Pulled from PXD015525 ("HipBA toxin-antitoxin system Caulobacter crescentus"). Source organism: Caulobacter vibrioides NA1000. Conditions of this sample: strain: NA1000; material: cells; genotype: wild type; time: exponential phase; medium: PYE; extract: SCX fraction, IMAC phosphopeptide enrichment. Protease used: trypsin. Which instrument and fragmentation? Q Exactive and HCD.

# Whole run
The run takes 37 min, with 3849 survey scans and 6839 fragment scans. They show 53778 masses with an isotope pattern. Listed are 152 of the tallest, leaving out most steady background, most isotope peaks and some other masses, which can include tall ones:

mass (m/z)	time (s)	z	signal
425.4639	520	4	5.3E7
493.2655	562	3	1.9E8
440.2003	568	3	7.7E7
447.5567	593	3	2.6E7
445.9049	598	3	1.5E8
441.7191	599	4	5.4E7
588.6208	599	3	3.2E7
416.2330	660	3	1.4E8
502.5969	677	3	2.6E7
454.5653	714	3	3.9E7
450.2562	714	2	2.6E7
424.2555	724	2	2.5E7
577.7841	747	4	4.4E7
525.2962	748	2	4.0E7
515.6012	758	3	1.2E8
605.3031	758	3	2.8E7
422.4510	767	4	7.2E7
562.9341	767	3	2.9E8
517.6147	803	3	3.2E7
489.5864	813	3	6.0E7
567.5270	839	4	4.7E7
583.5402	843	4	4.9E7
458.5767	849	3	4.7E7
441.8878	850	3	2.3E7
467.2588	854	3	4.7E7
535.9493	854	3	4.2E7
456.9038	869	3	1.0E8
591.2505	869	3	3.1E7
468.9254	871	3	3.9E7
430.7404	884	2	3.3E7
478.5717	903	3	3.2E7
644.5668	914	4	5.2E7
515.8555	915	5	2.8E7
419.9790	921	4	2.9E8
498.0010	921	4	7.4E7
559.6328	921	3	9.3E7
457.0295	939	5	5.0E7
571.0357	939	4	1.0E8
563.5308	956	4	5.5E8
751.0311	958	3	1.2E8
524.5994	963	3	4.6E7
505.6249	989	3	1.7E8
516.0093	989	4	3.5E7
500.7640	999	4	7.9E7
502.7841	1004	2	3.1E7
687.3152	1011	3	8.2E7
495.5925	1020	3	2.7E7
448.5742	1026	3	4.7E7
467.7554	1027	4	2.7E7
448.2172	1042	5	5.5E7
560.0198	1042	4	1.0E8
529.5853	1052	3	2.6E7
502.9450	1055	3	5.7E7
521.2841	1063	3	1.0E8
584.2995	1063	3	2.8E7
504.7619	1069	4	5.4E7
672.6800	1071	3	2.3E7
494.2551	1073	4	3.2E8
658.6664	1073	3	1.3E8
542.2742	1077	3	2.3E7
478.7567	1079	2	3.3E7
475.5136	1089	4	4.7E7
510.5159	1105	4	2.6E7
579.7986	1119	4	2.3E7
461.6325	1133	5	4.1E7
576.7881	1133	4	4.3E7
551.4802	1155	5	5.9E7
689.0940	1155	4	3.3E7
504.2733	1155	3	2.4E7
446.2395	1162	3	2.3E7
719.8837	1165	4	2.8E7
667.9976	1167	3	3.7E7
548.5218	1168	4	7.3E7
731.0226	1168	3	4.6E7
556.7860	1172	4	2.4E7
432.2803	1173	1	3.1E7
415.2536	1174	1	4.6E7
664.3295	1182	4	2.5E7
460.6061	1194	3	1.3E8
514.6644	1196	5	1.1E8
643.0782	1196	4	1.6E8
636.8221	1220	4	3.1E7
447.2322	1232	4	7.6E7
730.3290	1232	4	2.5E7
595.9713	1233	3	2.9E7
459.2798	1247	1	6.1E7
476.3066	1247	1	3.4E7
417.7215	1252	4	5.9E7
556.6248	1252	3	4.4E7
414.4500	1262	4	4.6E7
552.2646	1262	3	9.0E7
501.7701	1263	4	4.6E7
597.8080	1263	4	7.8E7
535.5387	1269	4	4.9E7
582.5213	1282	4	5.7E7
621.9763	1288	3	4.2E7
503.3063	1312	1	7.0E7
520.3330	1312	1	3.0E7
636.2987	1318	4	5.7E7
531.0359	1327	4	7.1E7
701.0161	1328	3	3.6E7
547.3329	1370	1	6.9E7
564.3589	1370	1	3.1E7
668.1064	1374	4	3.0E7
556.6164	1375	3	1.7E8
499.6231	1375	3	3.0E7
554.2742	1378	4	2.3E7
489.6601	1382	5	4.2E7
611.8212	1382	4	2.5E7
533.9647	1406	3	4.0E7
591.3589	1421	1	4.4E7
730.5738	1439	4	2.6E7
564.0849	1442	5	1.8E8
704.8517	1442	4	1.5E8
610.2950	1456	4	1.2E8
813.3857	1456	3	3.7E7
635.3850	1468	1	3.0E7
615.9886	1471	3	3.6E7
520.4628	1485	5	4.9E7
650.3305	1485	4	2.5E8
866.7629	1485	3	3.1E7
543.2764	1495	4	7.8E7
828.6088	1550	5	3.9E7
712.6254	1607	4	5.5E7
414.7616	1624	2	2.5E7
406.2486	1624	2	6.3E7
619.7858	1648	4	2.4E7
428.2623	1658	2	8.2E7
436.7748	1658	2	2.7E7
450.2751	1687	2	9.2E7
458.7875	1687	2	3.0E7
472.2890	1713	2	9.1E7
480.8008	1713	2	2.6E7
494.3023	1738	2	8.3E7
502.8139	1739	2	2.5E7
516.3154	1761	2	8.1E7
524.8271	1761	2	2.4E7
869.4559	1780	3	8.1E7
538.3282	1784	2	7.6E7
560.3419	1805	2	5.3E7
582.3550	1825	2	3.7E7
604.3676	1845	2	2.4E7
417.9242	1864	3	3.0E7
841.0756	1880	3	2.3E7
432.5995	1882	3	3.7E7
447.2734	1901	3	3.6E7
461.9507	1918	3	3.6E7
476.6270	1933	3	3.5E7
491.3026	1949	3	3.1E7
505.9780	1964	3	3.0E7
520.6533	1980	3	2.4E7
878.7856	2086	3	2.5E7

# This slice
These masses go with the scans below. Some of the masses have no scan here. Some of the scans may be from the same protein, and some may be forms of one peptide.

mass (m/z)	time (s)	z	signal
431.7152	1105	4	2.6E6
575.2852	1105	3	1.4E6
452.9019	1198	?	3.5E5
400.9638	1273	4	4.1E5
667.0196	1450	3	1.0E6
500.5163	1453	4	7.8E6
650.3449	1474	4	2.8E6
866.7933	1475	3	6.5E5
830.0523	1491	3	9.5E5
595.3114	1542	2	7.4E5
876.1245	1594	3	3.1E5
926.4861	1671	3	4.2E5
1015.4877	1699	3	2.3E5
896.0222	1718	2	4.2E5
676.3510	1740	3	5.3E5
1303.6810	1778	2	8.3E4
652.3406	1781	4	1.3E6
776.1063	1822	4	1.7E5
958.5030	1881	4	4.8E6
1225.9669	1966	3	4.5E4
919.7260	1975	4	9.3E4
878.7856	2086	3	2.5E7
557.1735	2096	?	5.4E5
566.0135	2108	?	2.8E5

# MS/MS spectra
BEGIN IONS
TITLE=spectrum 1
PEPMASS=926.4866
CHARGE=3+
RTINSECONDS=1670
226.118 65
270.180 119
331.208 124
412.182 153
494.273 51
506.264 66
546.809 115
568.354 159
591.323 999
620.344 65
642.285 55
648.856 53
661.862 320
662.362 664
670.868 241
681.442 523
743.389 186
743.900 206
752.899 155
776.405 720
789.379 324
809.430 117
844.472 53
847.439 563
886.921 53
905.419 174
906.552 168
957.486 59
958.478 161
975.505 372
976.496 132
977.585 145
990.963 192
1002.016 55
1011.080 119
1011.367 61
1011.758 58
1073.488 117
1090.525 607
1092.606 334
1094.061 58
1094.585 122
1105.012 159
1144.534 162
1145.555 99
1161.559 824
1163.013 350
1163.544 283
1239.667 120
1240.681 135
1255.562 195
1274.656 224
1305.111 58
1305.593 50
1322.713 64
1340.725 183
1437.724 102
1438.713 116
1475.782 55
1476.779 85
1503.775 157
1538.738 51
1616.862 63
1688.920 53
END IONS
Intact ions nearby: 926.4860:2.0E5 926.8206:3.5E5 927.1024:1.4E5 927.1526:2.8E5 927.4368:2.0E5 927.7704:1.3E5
Marked peaks: 226.118 [int. PQ], 331.208 [y3], 412.182 [int. PQAD], 494.273 [y4], 546.809 [b10^2], 568.354 [b5], 591.323 [y5], 620.344 [b11^2], 661.862 [b12-H2O^2], 662.362 [y6], 670.868 [b12^2], 681.442 [b6], 743.389 [b13-H2O^2], 776.405 [y7], 844.472 [b15^2], 847.439 [y8], 906.552 [b8], 957.486 [b17-NH3^2], 958.478 [y9-NH3], 975.505 [y9], 977.585 [b9], 1073.488 [y10-NH3], 1090.525 [y10], 1092.606 [b10], 1094.061 [b20^2], 1144.534 [y11-NH3], 1161.559 [y11], 1239.667 [b11], 1240.681 [b11 iso1], 1274.656 [y12], 1322.713 [b12-H2O], 1340.725 [b12], 1437.724 [y13], 1503.775 [b13], 1538.738 [y14], 1616.862 [b14]
Possible identities:
  ALVQRLPQADFTYLADQANAPYGVR | confident
From: Glutamate racemase (murI, A0A0H3CCL4)

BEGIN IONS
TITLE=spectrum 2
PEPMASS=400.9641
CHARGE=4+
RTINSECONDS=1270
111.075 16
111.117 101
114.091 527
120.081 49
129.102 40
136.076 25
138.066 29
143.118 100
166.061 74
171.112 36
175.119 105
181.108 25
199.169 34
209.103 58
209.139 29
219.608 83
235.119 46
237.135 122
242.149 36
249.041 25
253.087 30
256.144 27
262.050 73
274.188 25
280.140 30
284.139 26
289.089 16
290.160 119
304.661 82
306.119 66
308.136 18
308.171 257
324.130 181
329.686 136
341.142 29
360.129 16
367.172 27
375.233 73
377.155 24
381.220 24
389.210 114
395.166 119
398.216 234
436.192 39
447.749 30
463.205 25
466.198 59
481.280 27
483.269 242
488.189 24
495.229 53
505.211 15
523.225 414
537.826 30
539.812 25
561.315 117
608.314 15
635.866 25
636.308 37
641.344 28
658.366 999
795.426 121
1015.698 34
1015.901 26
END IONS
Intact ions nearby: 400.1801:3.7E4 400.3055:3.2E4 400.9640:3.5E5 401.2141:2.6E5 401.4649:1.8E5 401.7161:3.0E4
Marked peaks: 143.118 [int. GL-CO], 171.112 [int. GL], 175.119 [y1], 181.108 [int. AH-CO], 209.103 [int. AH], 209.139 [int. VH-CO], 235.119 [int. HP], 237.135 [int. VH], 242.149 [int. AGL], 256.144 [int. PW-CO], 274.188 [y2], 280.140 [int. AHA], 284.139 [int. PW], 306.119 [b3-H2O], 308.171 [int. AVH], 324.130 [b3], 329.686 [y5^2], 367.172 [a4], 375.233 [y3], 377.155 [b4-H2O], 389.210 [y6-H2O^2], 395.166 [b4], 398.216 [y6^2], 447.749 [y7^2], 483.269 [y8^2], 495.229 [a6], 505.211 [b6-H2O], 523.225 [b6], 539.812 [y9^2], 561.315 [y4], 608.314 [a7], 636.308 [b7], 641.344 [y5-NH3], 658.366 [y5], 795.426 [y6]
Possible identities:
  DAHAAGLAVHPWTVR | confident
From: glycerophosphodiester phosphodiesterase (CCNA_03381, A0A0H3CC62)

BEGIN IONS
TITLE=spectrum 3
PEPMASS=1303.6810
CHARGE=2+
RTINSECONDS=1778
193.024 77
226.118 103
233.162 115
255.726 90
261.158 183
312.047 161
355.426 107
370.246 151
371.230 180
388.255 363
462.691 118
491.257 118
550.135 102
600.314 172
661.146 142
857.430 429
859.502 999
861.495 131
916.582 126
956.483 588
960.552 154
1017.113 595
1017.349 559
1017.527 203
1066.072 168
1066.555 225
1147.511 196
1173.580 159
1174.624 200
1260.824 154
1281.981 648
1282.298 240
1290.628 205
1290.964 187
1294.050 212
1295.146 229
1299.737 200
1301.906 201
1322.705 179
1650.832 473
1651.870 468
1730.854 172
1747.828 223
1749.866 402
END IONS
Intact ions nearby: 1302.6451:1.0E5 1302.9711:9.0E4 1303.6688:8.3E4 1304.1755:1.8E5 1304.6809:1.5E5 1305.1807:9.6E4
Marked peaks: 226.118 [int. QP], 233.162 [a2], 261.158 [b2], 370.246 [y3-H2O], 371.230 [y3-NH3], 388.255 [y3], 600.314 [int. PGAFVQ], 857.430 [b7], 859.502 [y8], 956.483 [b8], 960.552 [y9], 1017.527 [y18^2], 1066.072 [y19^2], 1173.580 [y21^2], 1295.146 [precursor-NH3^2], 1322.705 [y12], 1650.832 [y15], 1747.828 [b15]
Possible identities:
  FLSQPFHVAEQFTNTPGAFVQLK | probable
From: ATP synthase subunit beta (atpD, Q9A2V9)

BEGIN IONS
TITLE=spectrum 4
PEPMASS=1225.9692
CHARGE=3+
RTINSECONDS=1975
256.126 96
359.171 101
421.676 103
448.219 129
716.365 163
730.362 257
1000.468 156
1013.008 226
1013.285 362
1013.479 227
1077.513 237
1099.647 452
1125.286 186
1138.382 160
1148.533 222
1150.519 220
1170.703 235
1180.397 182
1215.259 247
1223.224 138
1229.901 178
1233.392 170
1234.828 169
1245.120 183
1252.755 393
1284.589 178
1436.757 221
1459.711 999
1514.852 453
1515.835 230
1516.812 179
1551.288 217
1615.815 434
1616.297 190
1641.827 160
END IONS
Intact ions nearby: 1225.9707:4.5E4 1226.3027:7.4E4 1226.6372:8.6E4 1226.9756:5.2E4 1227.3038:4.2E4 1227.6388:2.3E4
Marked peaks: 256.126 [int. PSA], 359.171 [b3-H2O], 448.219 [b4], 716.365 [y6], 730.362 [y13^2], 1077.513 [y9], 1148.533 [y10], 1436.757 [y27^2], 1459.711 [y13], 1514.852 [b15], 1641.827 [y32-NH3^2]
Possible identities:
  FTQAGAEVSALLGRIPSAVGYQPTLATEMGNLQER | possible
From: ATP synthase subunit beta (atpD, Q9A2V9), if the peptide is right

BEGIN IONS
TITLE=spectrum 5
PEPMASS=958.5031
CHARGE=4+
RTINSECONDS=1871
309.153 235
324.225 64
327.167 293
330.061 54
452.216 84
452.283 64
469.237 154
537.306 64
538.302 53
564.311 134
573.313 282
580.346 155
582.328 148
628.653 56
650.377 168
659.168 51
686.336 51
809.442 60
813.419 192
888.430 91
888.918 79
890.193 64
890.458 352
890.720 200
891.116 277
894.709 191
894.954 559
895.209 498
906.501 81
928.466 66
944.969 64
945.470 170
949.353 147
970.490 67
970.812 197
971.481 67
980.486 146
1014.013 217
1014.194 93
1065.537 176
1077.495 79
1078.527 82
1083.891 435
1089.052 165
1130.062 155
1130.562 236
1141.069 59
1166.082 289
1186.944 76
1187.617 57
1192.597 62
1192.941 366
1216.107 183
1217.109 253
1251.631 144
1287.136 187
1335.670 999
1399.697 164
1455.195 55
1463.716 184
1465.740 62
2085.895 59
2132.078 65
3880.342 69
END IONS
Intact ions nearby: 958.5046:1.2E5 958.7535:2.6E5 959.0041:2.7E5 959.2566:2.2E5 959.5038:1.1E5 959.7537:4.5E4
Marked peaks: 327.167 [int. PAGT], 452.283 [int. PLIQ], 537.306 [int. PAGTPL], 564.311 [b7-H2O], 573.313 [y7], 580.346 [int. PLIQQ], 582.328 [b7], 888.430 [y16^2], 894.709 [y35^4], 894.954 [y35^4 iso1], 895.209 [y35^4 iso2], 944.969 [y17^2], 971.481 [y18-H2O^2], 980.486 [y18^2], 1065.537 [y20^2], 1077.495 [y11], 1083.891 [y31^3], 1130.062 [y21^2], 1130.562 [y21^2 iso1], 1192.597 [y35^3], 1216.107 [y23^2], 1251.631 [y24^2], 1287.136 [y25^2], 1335.670 [y26^2], 1399.697 [y27^2], 1455.195 [y28-NH3^2], 1463.716 [y28^2]
Possible identities:
  AALPAGTPLIQQPAATAEGLALYLERHPEYDVGAGGGR | probable
From: Glutamate racemase (murI, A0A0H3CCL4)

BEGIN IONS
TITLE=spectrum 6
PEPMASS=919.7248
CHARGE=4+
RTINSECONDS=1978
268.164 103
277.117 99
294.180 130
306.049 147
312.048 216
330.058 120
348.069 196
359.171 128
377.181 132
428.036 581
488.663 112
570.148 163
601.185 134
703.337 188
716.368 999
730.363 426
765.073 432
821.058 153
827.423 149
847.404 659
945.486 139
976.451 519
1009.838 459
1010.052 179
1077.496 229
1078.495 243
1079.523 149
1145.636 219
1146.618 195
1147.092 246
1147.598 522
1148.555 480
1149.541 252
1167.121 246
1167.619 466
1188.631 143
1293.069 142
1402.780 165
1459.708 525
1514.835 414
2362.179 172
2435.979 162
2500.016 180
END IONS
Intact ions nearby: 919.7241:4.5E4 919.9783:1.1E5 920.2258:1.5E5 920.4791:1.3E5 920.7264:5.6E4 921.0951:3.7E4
Marked peaks: 359.171 [b3-H2O], 377.181 [b3], 716.368 [y6], 730.363 [y13^2], 847.404 [y7], 976.451 [y8], 1077.496 [y9], 1078.495 [y9 iso1], 1188.631 [b12], 1459.708 [y13], 1514.835 [b15]
Possible identities:
  FTQAGAEVSALLGRIPSAVGYQPTLATEMGNLQER | probable
From: ATP synthase subunit beta (atpD, Q9A2V9)

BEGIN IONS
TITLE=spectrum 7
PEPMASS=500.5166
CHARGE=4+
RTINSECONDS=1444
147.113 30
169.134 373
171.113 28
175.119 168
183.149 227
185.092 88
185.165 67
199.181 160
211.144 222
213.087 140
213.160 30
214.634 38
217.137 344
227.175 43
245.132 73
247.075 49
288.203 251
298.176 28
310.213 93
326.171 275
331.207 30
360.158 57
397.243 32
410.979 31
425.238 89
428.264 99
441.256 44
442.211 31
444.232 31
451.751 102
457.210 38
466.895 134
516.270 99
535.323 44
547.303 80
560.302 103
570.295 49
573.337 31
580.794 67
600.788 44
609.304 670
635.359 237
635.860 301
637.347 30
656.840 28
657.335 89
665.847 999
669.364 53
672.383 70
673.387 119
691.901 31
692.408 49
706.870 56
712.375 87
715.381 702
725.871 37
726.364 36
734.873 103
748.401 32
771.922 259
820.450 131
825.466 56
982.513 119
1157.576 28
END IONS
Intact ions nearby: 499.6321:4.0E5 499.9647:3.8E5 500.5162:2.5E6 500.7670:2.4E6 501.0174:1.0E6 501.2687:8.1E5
Marked peaks: 171.113 [int. IG], 175.119 [y1], 183.149 [int. PL-CO], 185.092 [int. DP-CO], 185.165 [int. LV-CO], 211.144 [int. PL], 213.087 [int. DP], 213.160 [int. LV], 217.137 [a2], 245.132 [b2], 247.075 [int. MD], 310.213 [int. PLV], 326.171 [int. DPL], 360.158 [b3], 425.238 [int. DPLV], 428.264 [int. TVAR], 444.232 [y11^3], 451.751 [y7^2], 457.210 [b4], 516.270 [y8^2], 547.303 [y14^3], 570.295 [b5], 580.794 [y9^2], 600.788 [y10-NH3^2], 609.304 [y10^2], 656.840 [y11-H2O^2], 657.335 [y11-NH3^2], 665.847 [y11^2], 669.364 [b6], 706.870 [y12-NH3^2], 715.381 [y12^2], 771.922 [y13^2], 820.450 [y14^2]
Possible identities:
  IMDPLVIGEEHYTVARR | confident
From: ATP synthase subunit beta (atpD, Q9A2V9)

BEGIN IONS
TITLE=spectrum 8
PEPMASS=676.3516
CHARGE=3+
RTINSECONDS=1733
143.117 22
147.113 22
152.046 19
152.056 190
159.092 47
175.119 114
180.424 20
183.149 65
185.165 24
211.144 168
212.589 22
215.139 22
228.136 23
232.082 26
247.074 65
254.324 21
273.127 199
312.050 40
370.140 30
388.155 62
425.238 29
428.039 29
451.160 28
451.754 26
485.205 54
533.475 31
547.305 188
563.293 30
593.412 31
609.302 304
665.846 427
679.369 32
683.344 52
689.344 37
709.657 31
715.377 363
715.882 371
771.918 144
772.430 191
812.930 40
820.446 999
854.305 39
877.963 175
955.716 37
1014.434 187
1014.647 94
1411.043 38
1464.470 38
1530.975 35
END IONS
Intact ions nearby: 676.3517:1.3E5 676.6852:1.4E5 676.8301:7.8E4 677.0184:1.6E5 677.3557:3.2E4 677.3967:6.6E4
Relative to scan 7, this peptide measures about 28.00 Da heavier. Shared peaks include scan 7's y1, y7^2, y10^2, y11^2, y12^2, y13^2, y14^2 and y14^3. Shifted by that mass: scan 7's b2 to 273.127, b3 to 388.155, b4 to 485.205.
Marked peaks: 175.119 [y1], 183.149 [int. PL-CO], 211.144 [int. PL], 247.074 [int. MD], 273.127 [b2], 370.140 [b3-H2O], 388.155 [b3], 425.238 [int. DPLV], 451.754 [y7^2], 485.205 [b4], 547.305 [y14^3], 609.302 [y10^2], 665.846 [y11^2], 715.377 [y12^2], 715.882 [y12^2 iso1], 771.918 [y13^2], 820.446 [y14^2], 877.963 [y15^2]
Possible identities:
  [Formyl]-IMDPLVIGEEHYTVARR | likely
From: ATP synthase subunit beta (atpD, Q9A2V9), if the peptide is right

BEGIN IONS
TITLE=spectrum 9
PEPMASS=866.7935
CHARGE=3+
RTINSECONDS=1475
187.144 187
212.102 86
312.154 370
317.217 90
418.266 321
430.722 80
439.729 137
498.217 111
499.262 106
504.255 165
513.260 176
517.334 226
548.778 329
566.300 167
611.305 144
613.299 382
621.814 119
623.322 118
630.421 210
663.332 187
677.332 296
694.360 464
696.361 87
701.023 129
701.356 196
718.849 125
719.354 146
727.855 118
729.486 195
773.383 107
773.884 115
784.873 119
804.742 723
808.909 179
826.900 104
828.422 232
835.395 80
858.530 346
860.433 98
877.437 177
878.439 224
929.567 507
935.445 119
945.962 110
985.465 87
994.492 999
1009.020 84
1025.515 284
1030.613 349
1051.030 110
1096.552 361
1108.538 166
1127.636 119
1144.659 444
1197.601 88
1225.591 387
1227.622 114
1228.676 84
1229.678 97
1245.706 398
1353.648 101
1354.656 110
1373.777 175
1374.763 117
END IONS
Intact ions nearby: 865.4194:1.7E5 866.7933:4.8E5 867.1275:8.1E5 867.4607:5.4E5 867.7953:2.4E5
Marked peaks: 187.144 [a2], 317.217 [y3], 418.266 [y4], 430.722 [b8-H2O^2], 439.729 [b8^2], 504.255 [b9-H2O^2], 513.260 [b9^2], 517.334 [y5], 548.778 [b10^2], 613.299 [b11^2], 623.322 [b5], 630.421 [y6], 677.332 [b12^2], 694.360 [b6], 718.849 [b13-H2O^2], 719.354 [b13-H2O^2 iso1], 727.855 [b13^2], 729.486 [y7], 784.873 [b14^2], 826.900 [b15-NH3^2], 835.395 [b15^2], 858.530 [y8], 860.433 [b8-H2O], 878.439 [b8], 929.567 [y9], 935.445 [b17^2], 1025.515 [b9], 1030.613 [y10], 1096.552 [b10], 1127.636 [y11-NH3], 1144.659 [y11], 1197.601 [a11], 1225.591 [b11], 1228.676 [y12-NH3], 1229.678 [y12-NH3 iso1], 1245.706 [y12], 1353.648 [b12], 1354.656 [b12 iso1], 1373.777 [y13]
Possible identities:
  TIHRDAPSFAEQTNTAEVLVTGIK | confident
From: ATP synthase subunit beta (atpD, Q9A2V9)

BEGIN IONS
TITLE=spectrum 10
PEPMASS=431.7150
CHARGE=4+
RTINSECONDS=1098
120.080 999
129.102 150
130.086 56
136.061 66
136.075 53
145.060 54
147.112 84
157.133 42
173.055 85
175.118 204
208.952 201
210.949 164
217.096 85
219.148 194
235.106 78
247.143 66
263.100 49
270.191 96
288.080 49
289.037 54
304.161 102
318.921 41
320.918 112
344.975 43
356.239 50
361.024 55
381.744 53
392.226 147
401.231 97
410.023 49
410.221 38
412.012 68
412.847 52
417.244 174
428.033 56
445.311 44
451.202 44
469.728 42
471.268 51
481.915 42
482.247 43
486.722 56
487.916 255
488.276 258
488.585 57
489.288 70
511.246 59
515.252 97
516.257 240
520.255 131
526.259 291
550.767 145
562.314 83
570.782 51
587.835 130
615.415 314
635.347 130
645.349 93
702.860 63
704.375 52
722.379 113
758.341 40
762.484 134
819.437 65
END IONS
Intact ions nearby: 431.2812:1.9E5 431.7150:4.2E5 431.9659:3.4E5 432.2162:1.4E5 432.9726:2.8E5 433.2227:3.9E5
Marked peaks: 120.080 [immonium F], 145.060 [int. DG-CO], 173.055 [int. DG], 175.118 [y1], 235.106 [a2], 263.100 [b2], 288.080 [int. DGD], 304.161 [y2], 356.239 [int. ARK], 392.226 [y10^3], 410.221 [y7^2], 417.244 [y3], 471.268 [int. DARK], 487.916 [y13^3], 488.276 [y4], 526.259 [y14^3], 587.835 [y10^2], 635.347 [y5], 645.349 [y11^2], 702.860 [y12^2], 704.375 [y6-H2O], 722.379 [y6], 819.437 [y7]
Possible identities:
  FDGDDARKPSFAIER | confident
From: Thioredoxin reductase (CCNA_03013, A0A0H3CAI8)

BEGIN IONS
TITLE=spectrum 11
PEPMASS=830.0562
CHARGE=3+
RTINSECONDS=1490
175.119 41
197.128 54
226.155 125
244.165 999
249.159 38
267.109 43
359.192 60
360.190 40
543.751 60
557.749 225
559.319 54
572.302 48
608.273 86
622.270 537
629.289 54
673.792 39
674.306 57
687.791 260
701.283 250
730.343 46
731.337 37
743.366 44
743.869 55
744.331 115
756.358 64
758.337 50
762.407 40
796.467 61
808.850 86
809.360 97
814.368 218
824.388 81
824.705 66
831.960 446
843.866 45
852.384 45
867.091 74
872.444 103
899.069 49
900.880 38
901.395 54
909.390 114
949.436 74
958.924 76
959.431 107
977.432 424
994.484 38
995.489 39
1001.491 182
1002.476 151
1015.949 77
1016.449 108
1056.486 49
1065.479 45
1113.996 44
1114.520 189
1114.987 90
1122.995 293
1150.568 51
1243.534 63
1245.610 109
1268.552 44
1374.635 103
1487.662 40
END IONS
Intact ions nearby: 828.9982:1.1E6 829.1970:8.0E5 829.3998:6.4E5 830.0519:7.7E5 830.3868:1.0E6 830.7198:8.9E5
Marked peaks: 226.155 [y2-H2O], 244.165 [y2], 267.109 [int. HE], 359.192 [y3], 557.749 [b9^2], 572.302 [y5], 622.270 [b10^2], 687.791 [b11^2], 701.283 [b6], 744.331 [b12^2], 756.358 [y13^2], 808.850 [b13^2], 814.368 [b7], 872.444 [y8], 900.880 [b15-NH3^2], 909.390 [b15^2], 949.436 [a8], 958.924 [b16^2], 959.431 [b8-H2O], 977.432 [b8], 1001.491 [y9], 1015.949 [b17^2], 1016.449 [b17^2 iso1], 1056.486 [b18-H2O^2], 1065.479 [b18^2], 1113.996 [b19-H2O^2], 1122.995 [b19^2], 1243.534 [b10], 1245.610 [y11], 1487.662 [b12]
Possible identities:
  [Formyl]-TREGNDLYHEMIESNVNVDPK | unlikely
  T[Formyl]REGNDLYHEMIESNVNVDPK | unlikely
Too few site-determining ions to place the modification firmly.
From: ATP synthase subunit beta (atpD, Q9A2V9), if the peptide is right

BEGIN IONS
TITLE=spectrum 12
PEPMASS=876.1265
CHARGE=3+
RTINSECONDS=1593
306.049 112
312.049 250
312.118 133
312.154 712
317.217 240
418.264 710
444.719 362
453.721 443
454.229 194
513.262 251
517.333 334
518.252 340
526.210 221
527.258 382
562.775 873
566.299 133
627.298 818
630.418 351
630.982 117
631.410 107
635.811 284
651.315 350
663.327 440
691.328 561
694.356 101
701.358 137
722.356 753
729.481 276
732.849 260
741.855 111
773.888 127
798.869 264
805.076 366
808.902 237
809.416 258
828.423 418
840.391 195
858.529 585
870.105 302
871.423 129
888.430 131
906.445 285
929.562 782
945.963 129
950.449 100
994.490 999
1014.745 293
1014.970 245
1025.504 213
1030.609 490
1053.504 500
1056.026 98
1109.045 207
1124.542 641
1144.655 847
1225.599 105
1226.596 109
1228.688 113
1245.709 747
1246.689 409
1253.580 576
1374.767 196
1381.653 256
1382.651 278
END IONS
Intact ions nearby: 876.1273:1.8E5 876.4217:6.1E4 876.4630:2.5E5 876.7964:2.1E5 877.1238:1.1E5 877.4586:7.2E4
Against scan 9, this peptide measures about 28.00 Da heavier. The peaks in common include that scan's y5, y6, y7, y8, y9, y10, y11 and y12. Moved by the same mass, divided by the ion's charge: scan 9's b5 to 651.315, b6 to 722.356, b8 to 906.445, b8^2 to 453.721, b9 to 1053.504.
Marked peaks: 317.217 [y3], 418.264 [y4], 444.719 [b8-H2O^2], 453.721 [b8^2], 517.333 [y5], 518.252 [b9-H2O^2], 527.258 [b9^2], 562.775 [b10^2], 627.298 [b11^2], 630.418 [y6], 651.315 [b5], 691.328 [b12^2], 694.356 [a6], 722.356 [b6], 729.481 [y7], 732.849 [b13-H2O^2], 741.855 [b13^2], 798.869 [b14^2], 840.391 [b15-H2O^2], 858.529 [y8], 870.105 [precursor-H2O^3], 888.430 [b8-H2O], 906.445 [b8], 929.562 [y9], 1030.609 [y10], 1053.504 [b9], 1124.542 [b10], 1144.655 [y11], 1225.599 [a11], 1226.596 [a11 iso1], 1228.688 [y12-NH3], 1245.709 [y12], 1253.580 [b11], 1381.653 [b12], 1382.651 [b12 iso1]
Possible identities:
  [Formyl]-TIHRDAPSFAEQTNTAEVLVTGIK | probable
From: ATP synthase subunit beta (atpD, Q9A2V9)

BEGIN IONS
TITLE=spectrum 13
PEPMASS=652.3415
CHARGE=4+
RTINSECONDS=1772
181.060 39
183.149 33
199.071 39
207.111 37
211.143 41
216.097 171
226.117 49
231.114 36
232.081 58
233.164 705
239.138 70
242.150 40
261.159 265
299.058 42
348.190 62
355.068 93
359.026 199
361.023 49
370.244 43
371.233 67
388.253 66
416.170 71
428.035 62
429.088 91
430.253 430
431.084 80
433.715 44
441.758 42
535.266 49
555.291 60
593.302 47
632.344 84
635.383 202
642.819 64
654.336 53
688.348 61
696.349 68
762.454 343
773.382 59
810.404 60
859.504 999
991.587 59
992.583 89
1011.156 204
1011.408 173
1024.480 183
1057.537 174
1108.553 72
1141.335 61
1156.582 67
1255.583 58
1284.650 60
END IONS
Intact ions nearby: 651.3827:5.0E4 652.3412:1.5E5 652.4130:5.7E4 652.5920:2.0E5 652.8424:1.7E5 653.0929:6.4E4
The same neutral mass as scan 3, at another charge and at about the same time. Recurring here: scan 3's b2, y3 and y8.
Marked peaks: 216.097 [int. SQ], 226.117 [int. QP], 233.164 [a2], 242.150 [int. QL], 261.159 [b2], 348.190 [b3], 370.244 [y3-H2O], 371.233 [y3-NH3], 388.253 [y3], 430.253 [y8^2], 555.291 [b5-H2O], 642.819 [b11^2], 762.454 [y7], 859.504 [y8], 1057.537 [y19-NH3^2], 1156.582 [b10], 1284.650 [b11]
Possible identities:
  FLSQPFHVAEQFTNTPGAFVQLK | probable
From: ATP synthase subunit beta (atpD, Q9A2V9)

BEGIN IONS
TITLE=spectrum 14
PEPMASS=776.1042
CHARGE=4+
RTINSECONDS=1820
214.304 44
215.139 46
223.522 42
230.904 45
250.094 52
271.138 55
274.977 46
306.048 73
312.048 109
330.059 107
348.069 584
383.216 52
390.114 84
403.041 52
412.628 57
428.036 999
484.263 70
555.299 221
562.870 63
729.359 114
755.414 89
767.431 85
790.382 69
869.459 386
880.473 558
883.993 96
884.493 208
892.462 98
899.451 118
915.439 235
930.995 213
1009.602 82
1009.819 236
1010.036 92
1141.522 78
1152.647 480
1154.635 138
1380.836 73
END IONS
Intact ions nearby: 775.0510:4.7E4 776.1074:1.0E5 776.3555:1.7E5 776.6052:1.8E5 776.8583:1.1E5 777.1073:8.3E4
Marked peaks: nothing assigned
Possible identities: no confident match

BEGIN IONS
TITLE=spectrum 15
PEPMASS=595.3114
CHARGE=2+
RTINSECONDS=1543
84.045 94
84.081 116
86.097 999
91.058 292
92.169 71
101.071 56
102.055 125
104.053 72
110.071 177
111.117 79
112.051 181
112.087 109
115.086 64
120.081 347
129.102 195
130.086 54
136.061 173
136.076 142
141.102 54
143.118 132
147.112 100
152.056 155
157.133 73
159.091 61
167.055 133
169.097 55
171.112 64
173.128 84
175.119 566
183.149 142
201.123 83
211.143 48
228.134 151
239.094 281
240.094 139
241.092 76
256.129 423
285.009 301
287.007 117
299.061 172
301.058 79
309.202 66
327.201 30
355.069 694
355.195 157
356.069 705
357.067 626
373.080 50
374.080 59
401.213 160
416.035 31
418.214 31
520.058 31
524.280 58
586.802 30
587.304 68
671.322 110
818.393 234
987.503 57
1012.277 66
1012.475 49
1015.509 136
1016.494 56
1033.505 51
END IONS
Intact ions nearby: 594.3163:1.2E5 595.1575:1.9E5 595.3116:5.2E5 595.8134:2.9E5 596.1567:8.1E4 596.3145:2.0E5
Marked peaks: 84.045 [immonium E-H2O], 86.097 [immonium L/I], 102.055 [immonium E], 104.053 [immonium M], 112.087 [immonium R-NH3], 120.081 [immonium F], 175.119 [y1], 228.134 [a2], 256.129 [b2], 327.201 [a3], 355.195 [b3], 401.213 [y3], 418.214 [y6^2], 586.802 [precursor-NH3^2], 671.322 [y5-NH3], 818.393 [y6-NH3], 987.503 [a8], 1015.509 [b8]
Possible identities:
  [Formyl]-NLVFMRPER | likely
From: Orotate phosphoribosyltransferase (pyrE, B8H621), if the peptide is right

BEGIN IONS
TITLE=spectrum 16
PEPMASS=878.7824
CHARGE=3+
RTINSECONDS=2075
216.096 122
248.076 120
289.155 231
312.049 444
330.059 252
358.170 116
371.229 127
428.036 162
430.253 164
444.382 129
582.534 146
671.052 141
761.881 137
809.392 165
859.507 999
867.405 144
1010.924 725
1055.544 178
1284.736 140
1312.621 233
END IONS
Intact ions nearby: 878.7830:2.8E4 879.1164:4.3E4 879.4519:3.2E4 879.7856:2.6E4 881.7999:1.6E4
Marked peaks: 289.155 [b2], 358.170 [b3-H2O], 371.229 [y3-NH3], 430.253 [y8^2], 859.507 [y8], 867.405 [b7-H2O], 1055.544 [b9], 1312.621 [b11]
Possible identities:
  [Formyl]-FLSQPFHVAEQFTNTPGAFVQLK | unlikely
From: ATP synthase subunit beta (atpD, Q9A2V9), if the peptide is right

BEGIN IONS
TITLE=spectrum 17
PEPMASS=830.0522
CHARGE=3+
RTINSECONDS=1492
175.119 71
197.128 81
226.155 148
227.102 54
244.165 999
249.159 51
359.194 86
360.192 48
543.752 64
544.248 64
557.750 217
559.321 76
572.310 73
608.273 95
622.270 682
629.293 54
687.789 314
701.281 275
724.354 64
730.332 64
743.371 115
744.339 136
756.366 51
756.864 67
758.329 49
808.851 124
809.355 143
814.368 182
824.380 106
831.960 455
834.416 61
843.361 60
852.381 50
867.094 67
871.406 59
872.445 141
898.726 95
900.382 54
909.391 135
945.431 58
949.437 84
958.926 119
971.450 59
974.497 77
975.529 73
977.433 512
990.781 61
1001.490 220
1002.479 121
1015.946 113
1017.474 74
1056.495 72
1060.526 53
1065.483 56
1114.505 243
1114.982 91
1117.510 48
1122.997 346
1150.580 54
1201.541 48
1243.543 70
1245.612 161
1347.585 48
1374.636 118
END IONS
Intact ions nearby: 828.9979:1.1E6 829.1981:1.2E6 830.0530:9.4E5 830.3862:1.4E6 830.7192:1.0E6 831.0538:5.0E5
Marked peaks: 226.155 [y2-H2O], 244.165 [y2], 359.194 [y3], 557.750 [b9^2], 572.310 [y5], 622.270 [b10^2], 687.789 [b11^2], 701.281 [b6], 744.339 [b12^2], 756.366 [y13^2], 756.864 [y13^2 iso1], 808.851 [b13^2], 809.355 [b13^2 iso1], 814.368 [b7], 824.380 [precursor-NH3^3], 843.361 [b14-H2O^2], 852.381 [b14^2], 872.445 [y8], 900.382 [b15-H2O^2], 909.391 [b15^2], 949.437 [a8], 958.926 [b16^2], 977.433 [b8], 1001.490 [y9], 1015.946 [b17^2], 1065.483 [b18^2], 1114.505 [b9], 1122.997 [b19^2], 1243.543 [b10], 1245.612 [y11]
Possible identities:
  [Formyl]-TREGNDLYHEMIESNVNVDPK | unlikely
  T[Formyl]REGNDLYHEMIESNVNVDPK | unlikely
Too few site-determining ions to place the modification firmly.
From: ATP synthase subunit beta (atpD, Q9A2V9), if the peptide is right

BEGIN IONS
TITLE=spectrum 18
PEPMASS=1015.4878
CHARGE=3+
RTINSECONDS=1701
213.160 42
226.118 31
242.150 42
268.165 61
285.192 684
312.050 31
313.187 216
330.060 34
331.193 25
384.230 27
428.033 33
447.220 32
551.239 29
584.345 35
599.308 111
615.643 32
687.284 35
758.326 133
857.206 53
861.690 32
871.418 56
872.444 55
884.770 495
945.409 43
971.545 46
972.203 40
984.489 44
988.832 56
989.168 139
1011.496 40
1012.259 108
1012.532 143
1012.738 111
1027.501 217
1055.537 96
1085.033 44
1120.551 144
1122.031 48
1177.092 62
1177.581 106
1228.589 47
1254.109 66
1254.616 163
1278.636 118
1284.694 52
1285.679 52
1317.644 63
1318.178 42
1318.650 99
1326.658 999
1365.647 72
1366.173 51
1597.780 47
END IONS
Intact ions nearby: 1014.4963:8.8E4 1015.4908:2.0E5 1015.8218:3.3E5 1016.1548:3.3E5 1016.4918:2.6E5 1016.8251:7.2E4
Marked peaks: 242.150 [int. AGL], 268.165 [int. GLP], 285.192 [a4], 313.187 [b4], 447.220 [y4], 687.284 [y6], 758.326 [y7], 871.418 [y8], 984.489 [y9], 1027.501 [y19^2], 1055.537 [y10], 1085.033 [y20^2], 1120.551 [y21^2], 1177.092 [y22^2], 1228.589 [b12-H2O], 1317.644 [y25-H3PO4^2], 1326.658 [b13-NH3]
Possible identities:
  AAGLPT[Phospho]TLADVRPEPFSADALIAHCGQDK | possible
  AAGLPTT[Phospho]LADVRPEPFSADALIAHCGQDK | possible
Too few site-determining ions to place the modification firmly.
From: 3-dehydroquinate synthase (aroB, B8H332)

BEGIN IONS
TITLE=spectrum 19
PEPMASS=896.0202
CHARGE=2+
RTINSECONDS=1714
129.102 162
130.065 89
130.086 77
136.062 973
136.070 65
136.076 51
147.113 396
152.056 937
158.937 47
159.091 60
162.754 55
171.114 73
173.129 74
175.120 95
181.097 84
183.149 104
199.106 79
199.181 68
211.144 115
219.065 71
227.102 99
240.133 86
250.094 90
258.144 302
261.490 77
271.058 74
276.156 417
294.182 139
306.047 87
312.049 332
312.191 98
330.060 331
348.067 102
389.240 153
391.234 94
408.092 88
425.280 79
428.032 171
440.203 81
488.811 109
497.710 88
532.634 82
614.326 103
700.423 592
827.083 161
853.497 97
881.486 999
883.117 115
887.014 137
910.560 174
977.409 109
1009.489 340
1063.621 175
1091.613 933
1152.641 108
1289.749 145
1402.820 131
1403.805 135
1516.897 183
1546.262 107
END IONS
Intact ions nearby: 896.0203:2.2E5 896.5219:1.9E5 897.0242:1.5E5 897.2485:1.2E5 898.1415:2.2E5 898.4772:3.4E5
Marked peaks: 129.102 [y1-H2O], 130.086 [y1-NH3], 147.113 [y1], 258.144 [y2-H2O], 276.156 [y2], 294.182 [int. LPT-H2O], 312.191 [int. LPT], 389.240 [y3], 614.326 [b6], 700.423 [y6], 881.486 [b9], 887.014 [precursor-H2O^2], 910.560 [y8], 1063.621 [a11], 1091.613 [b11], 1516.897 [y14-NH3]
Possible identities:
  [Formyl]-TGATVRGPIPLPTLIEK | unlikely
From: Small ribosomal subunit protein uS10 (rpsJ, B8H4D3), if the peptide is right

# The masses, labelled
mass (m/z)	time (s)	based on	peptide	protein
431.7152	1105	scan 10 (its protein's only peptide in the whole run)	FDGDDARKPSFAIER	Thioredoxin reductase (A0A0H3CAI8) (rests on one peptide)
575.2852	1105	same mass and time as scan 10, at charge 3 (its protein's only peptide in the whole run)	FDGDDARKPSFAIER	Thioredoxin reductase (A0A0H3CAI8) (rests on one peptide)
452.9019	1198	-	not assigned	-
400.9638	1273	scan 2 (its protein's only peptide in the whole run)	DAHAAGLAVHPWTVR	glycerophosphodiester phosphodiesterase (A0A0H3CC62) (rests on one peptide)
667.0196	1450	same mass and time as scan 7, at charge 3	IMDPLVIGEEHYTVARR	atpD
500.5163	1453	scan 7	IMDPLVIGEEHYTVARR	atpD
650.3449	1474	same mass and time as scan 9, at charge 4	TIHRDAPSFAEQTNTAEVLVTGIK	atpD
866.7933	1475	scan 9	TIHRDAPSFAEQTNTAEVLVTGIK	atpD
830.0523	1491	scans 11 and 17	[Formyl]-TREGNDLYHEMIESNVNVDPK (only a guess)	atpD, if the peptide is right
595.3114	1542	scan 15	[Formyl]-NLVFMRPER (uncertain)	pyrE, if the peptide is right
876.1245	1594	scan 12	[Formyl]-TIHRDAPSFAEQTNTAEVLVTGIK	atpD
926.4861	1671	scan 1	ALVQRLPQADFTYLADQANAPYGVR	murI
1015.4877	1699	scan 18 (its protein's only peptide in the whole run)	AAGLPT[Phospho]TLADVRPEPFSADALIAHCGQDK (site uncertain)	aroB (rests on one peptide)
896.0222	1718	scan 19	[Formyl]-TGATVRGPIPLPTLIEK (only a guess)	rpsJ, if the peptide is right
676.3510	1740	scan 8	[Formyl]-IMDPLVIGEEHYTVARR (uncertain)	atpD, if the peptide is right
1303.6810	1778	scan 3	FLSQPFHVAEQFTNTPGAFVQLK	atpD
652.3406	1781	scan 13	FLSQPFHVAEQFTNTPGAFVQLK	atpD
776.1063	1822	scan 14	not assigned	-
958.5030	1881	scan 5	AALPAGTPLIQQPAATAEGLALYLERHPEYDVGAGGGR	murI
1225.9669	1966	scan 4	FTQAGAEVSALLGRIPSAVGYQPTLATEMGNLQER (uncertain)	atpD, if the peptide is right
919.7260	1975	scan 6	FTQAGAEVSALLGRIPSAVGYQPTLATEMGNLQER	atpD
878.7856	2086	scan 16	[Formyl]-FLSQPFHVAEQFTNTPGAFVQLK (only a guess)	atpD, if the peptide is right
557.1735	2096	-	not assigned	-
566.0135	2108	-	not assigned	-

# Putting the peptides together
- Scans 1 and 5: 2 peptides of Glutamate racemase (murI, A0A0H3CCL4). These scans cover residues 17-41 and 217-254 of its 282 residues.
- Scans 3, 6, 7, 9, 12 and 13: 4 peptides of ATP synthase subunit beta (atpD, Q9A2V9). These scans cover residues 171-194, 323-357, 419-435 and 475-497 of its 539 residues. Scans 4, 8, 11, 16 and 17 may belong here too.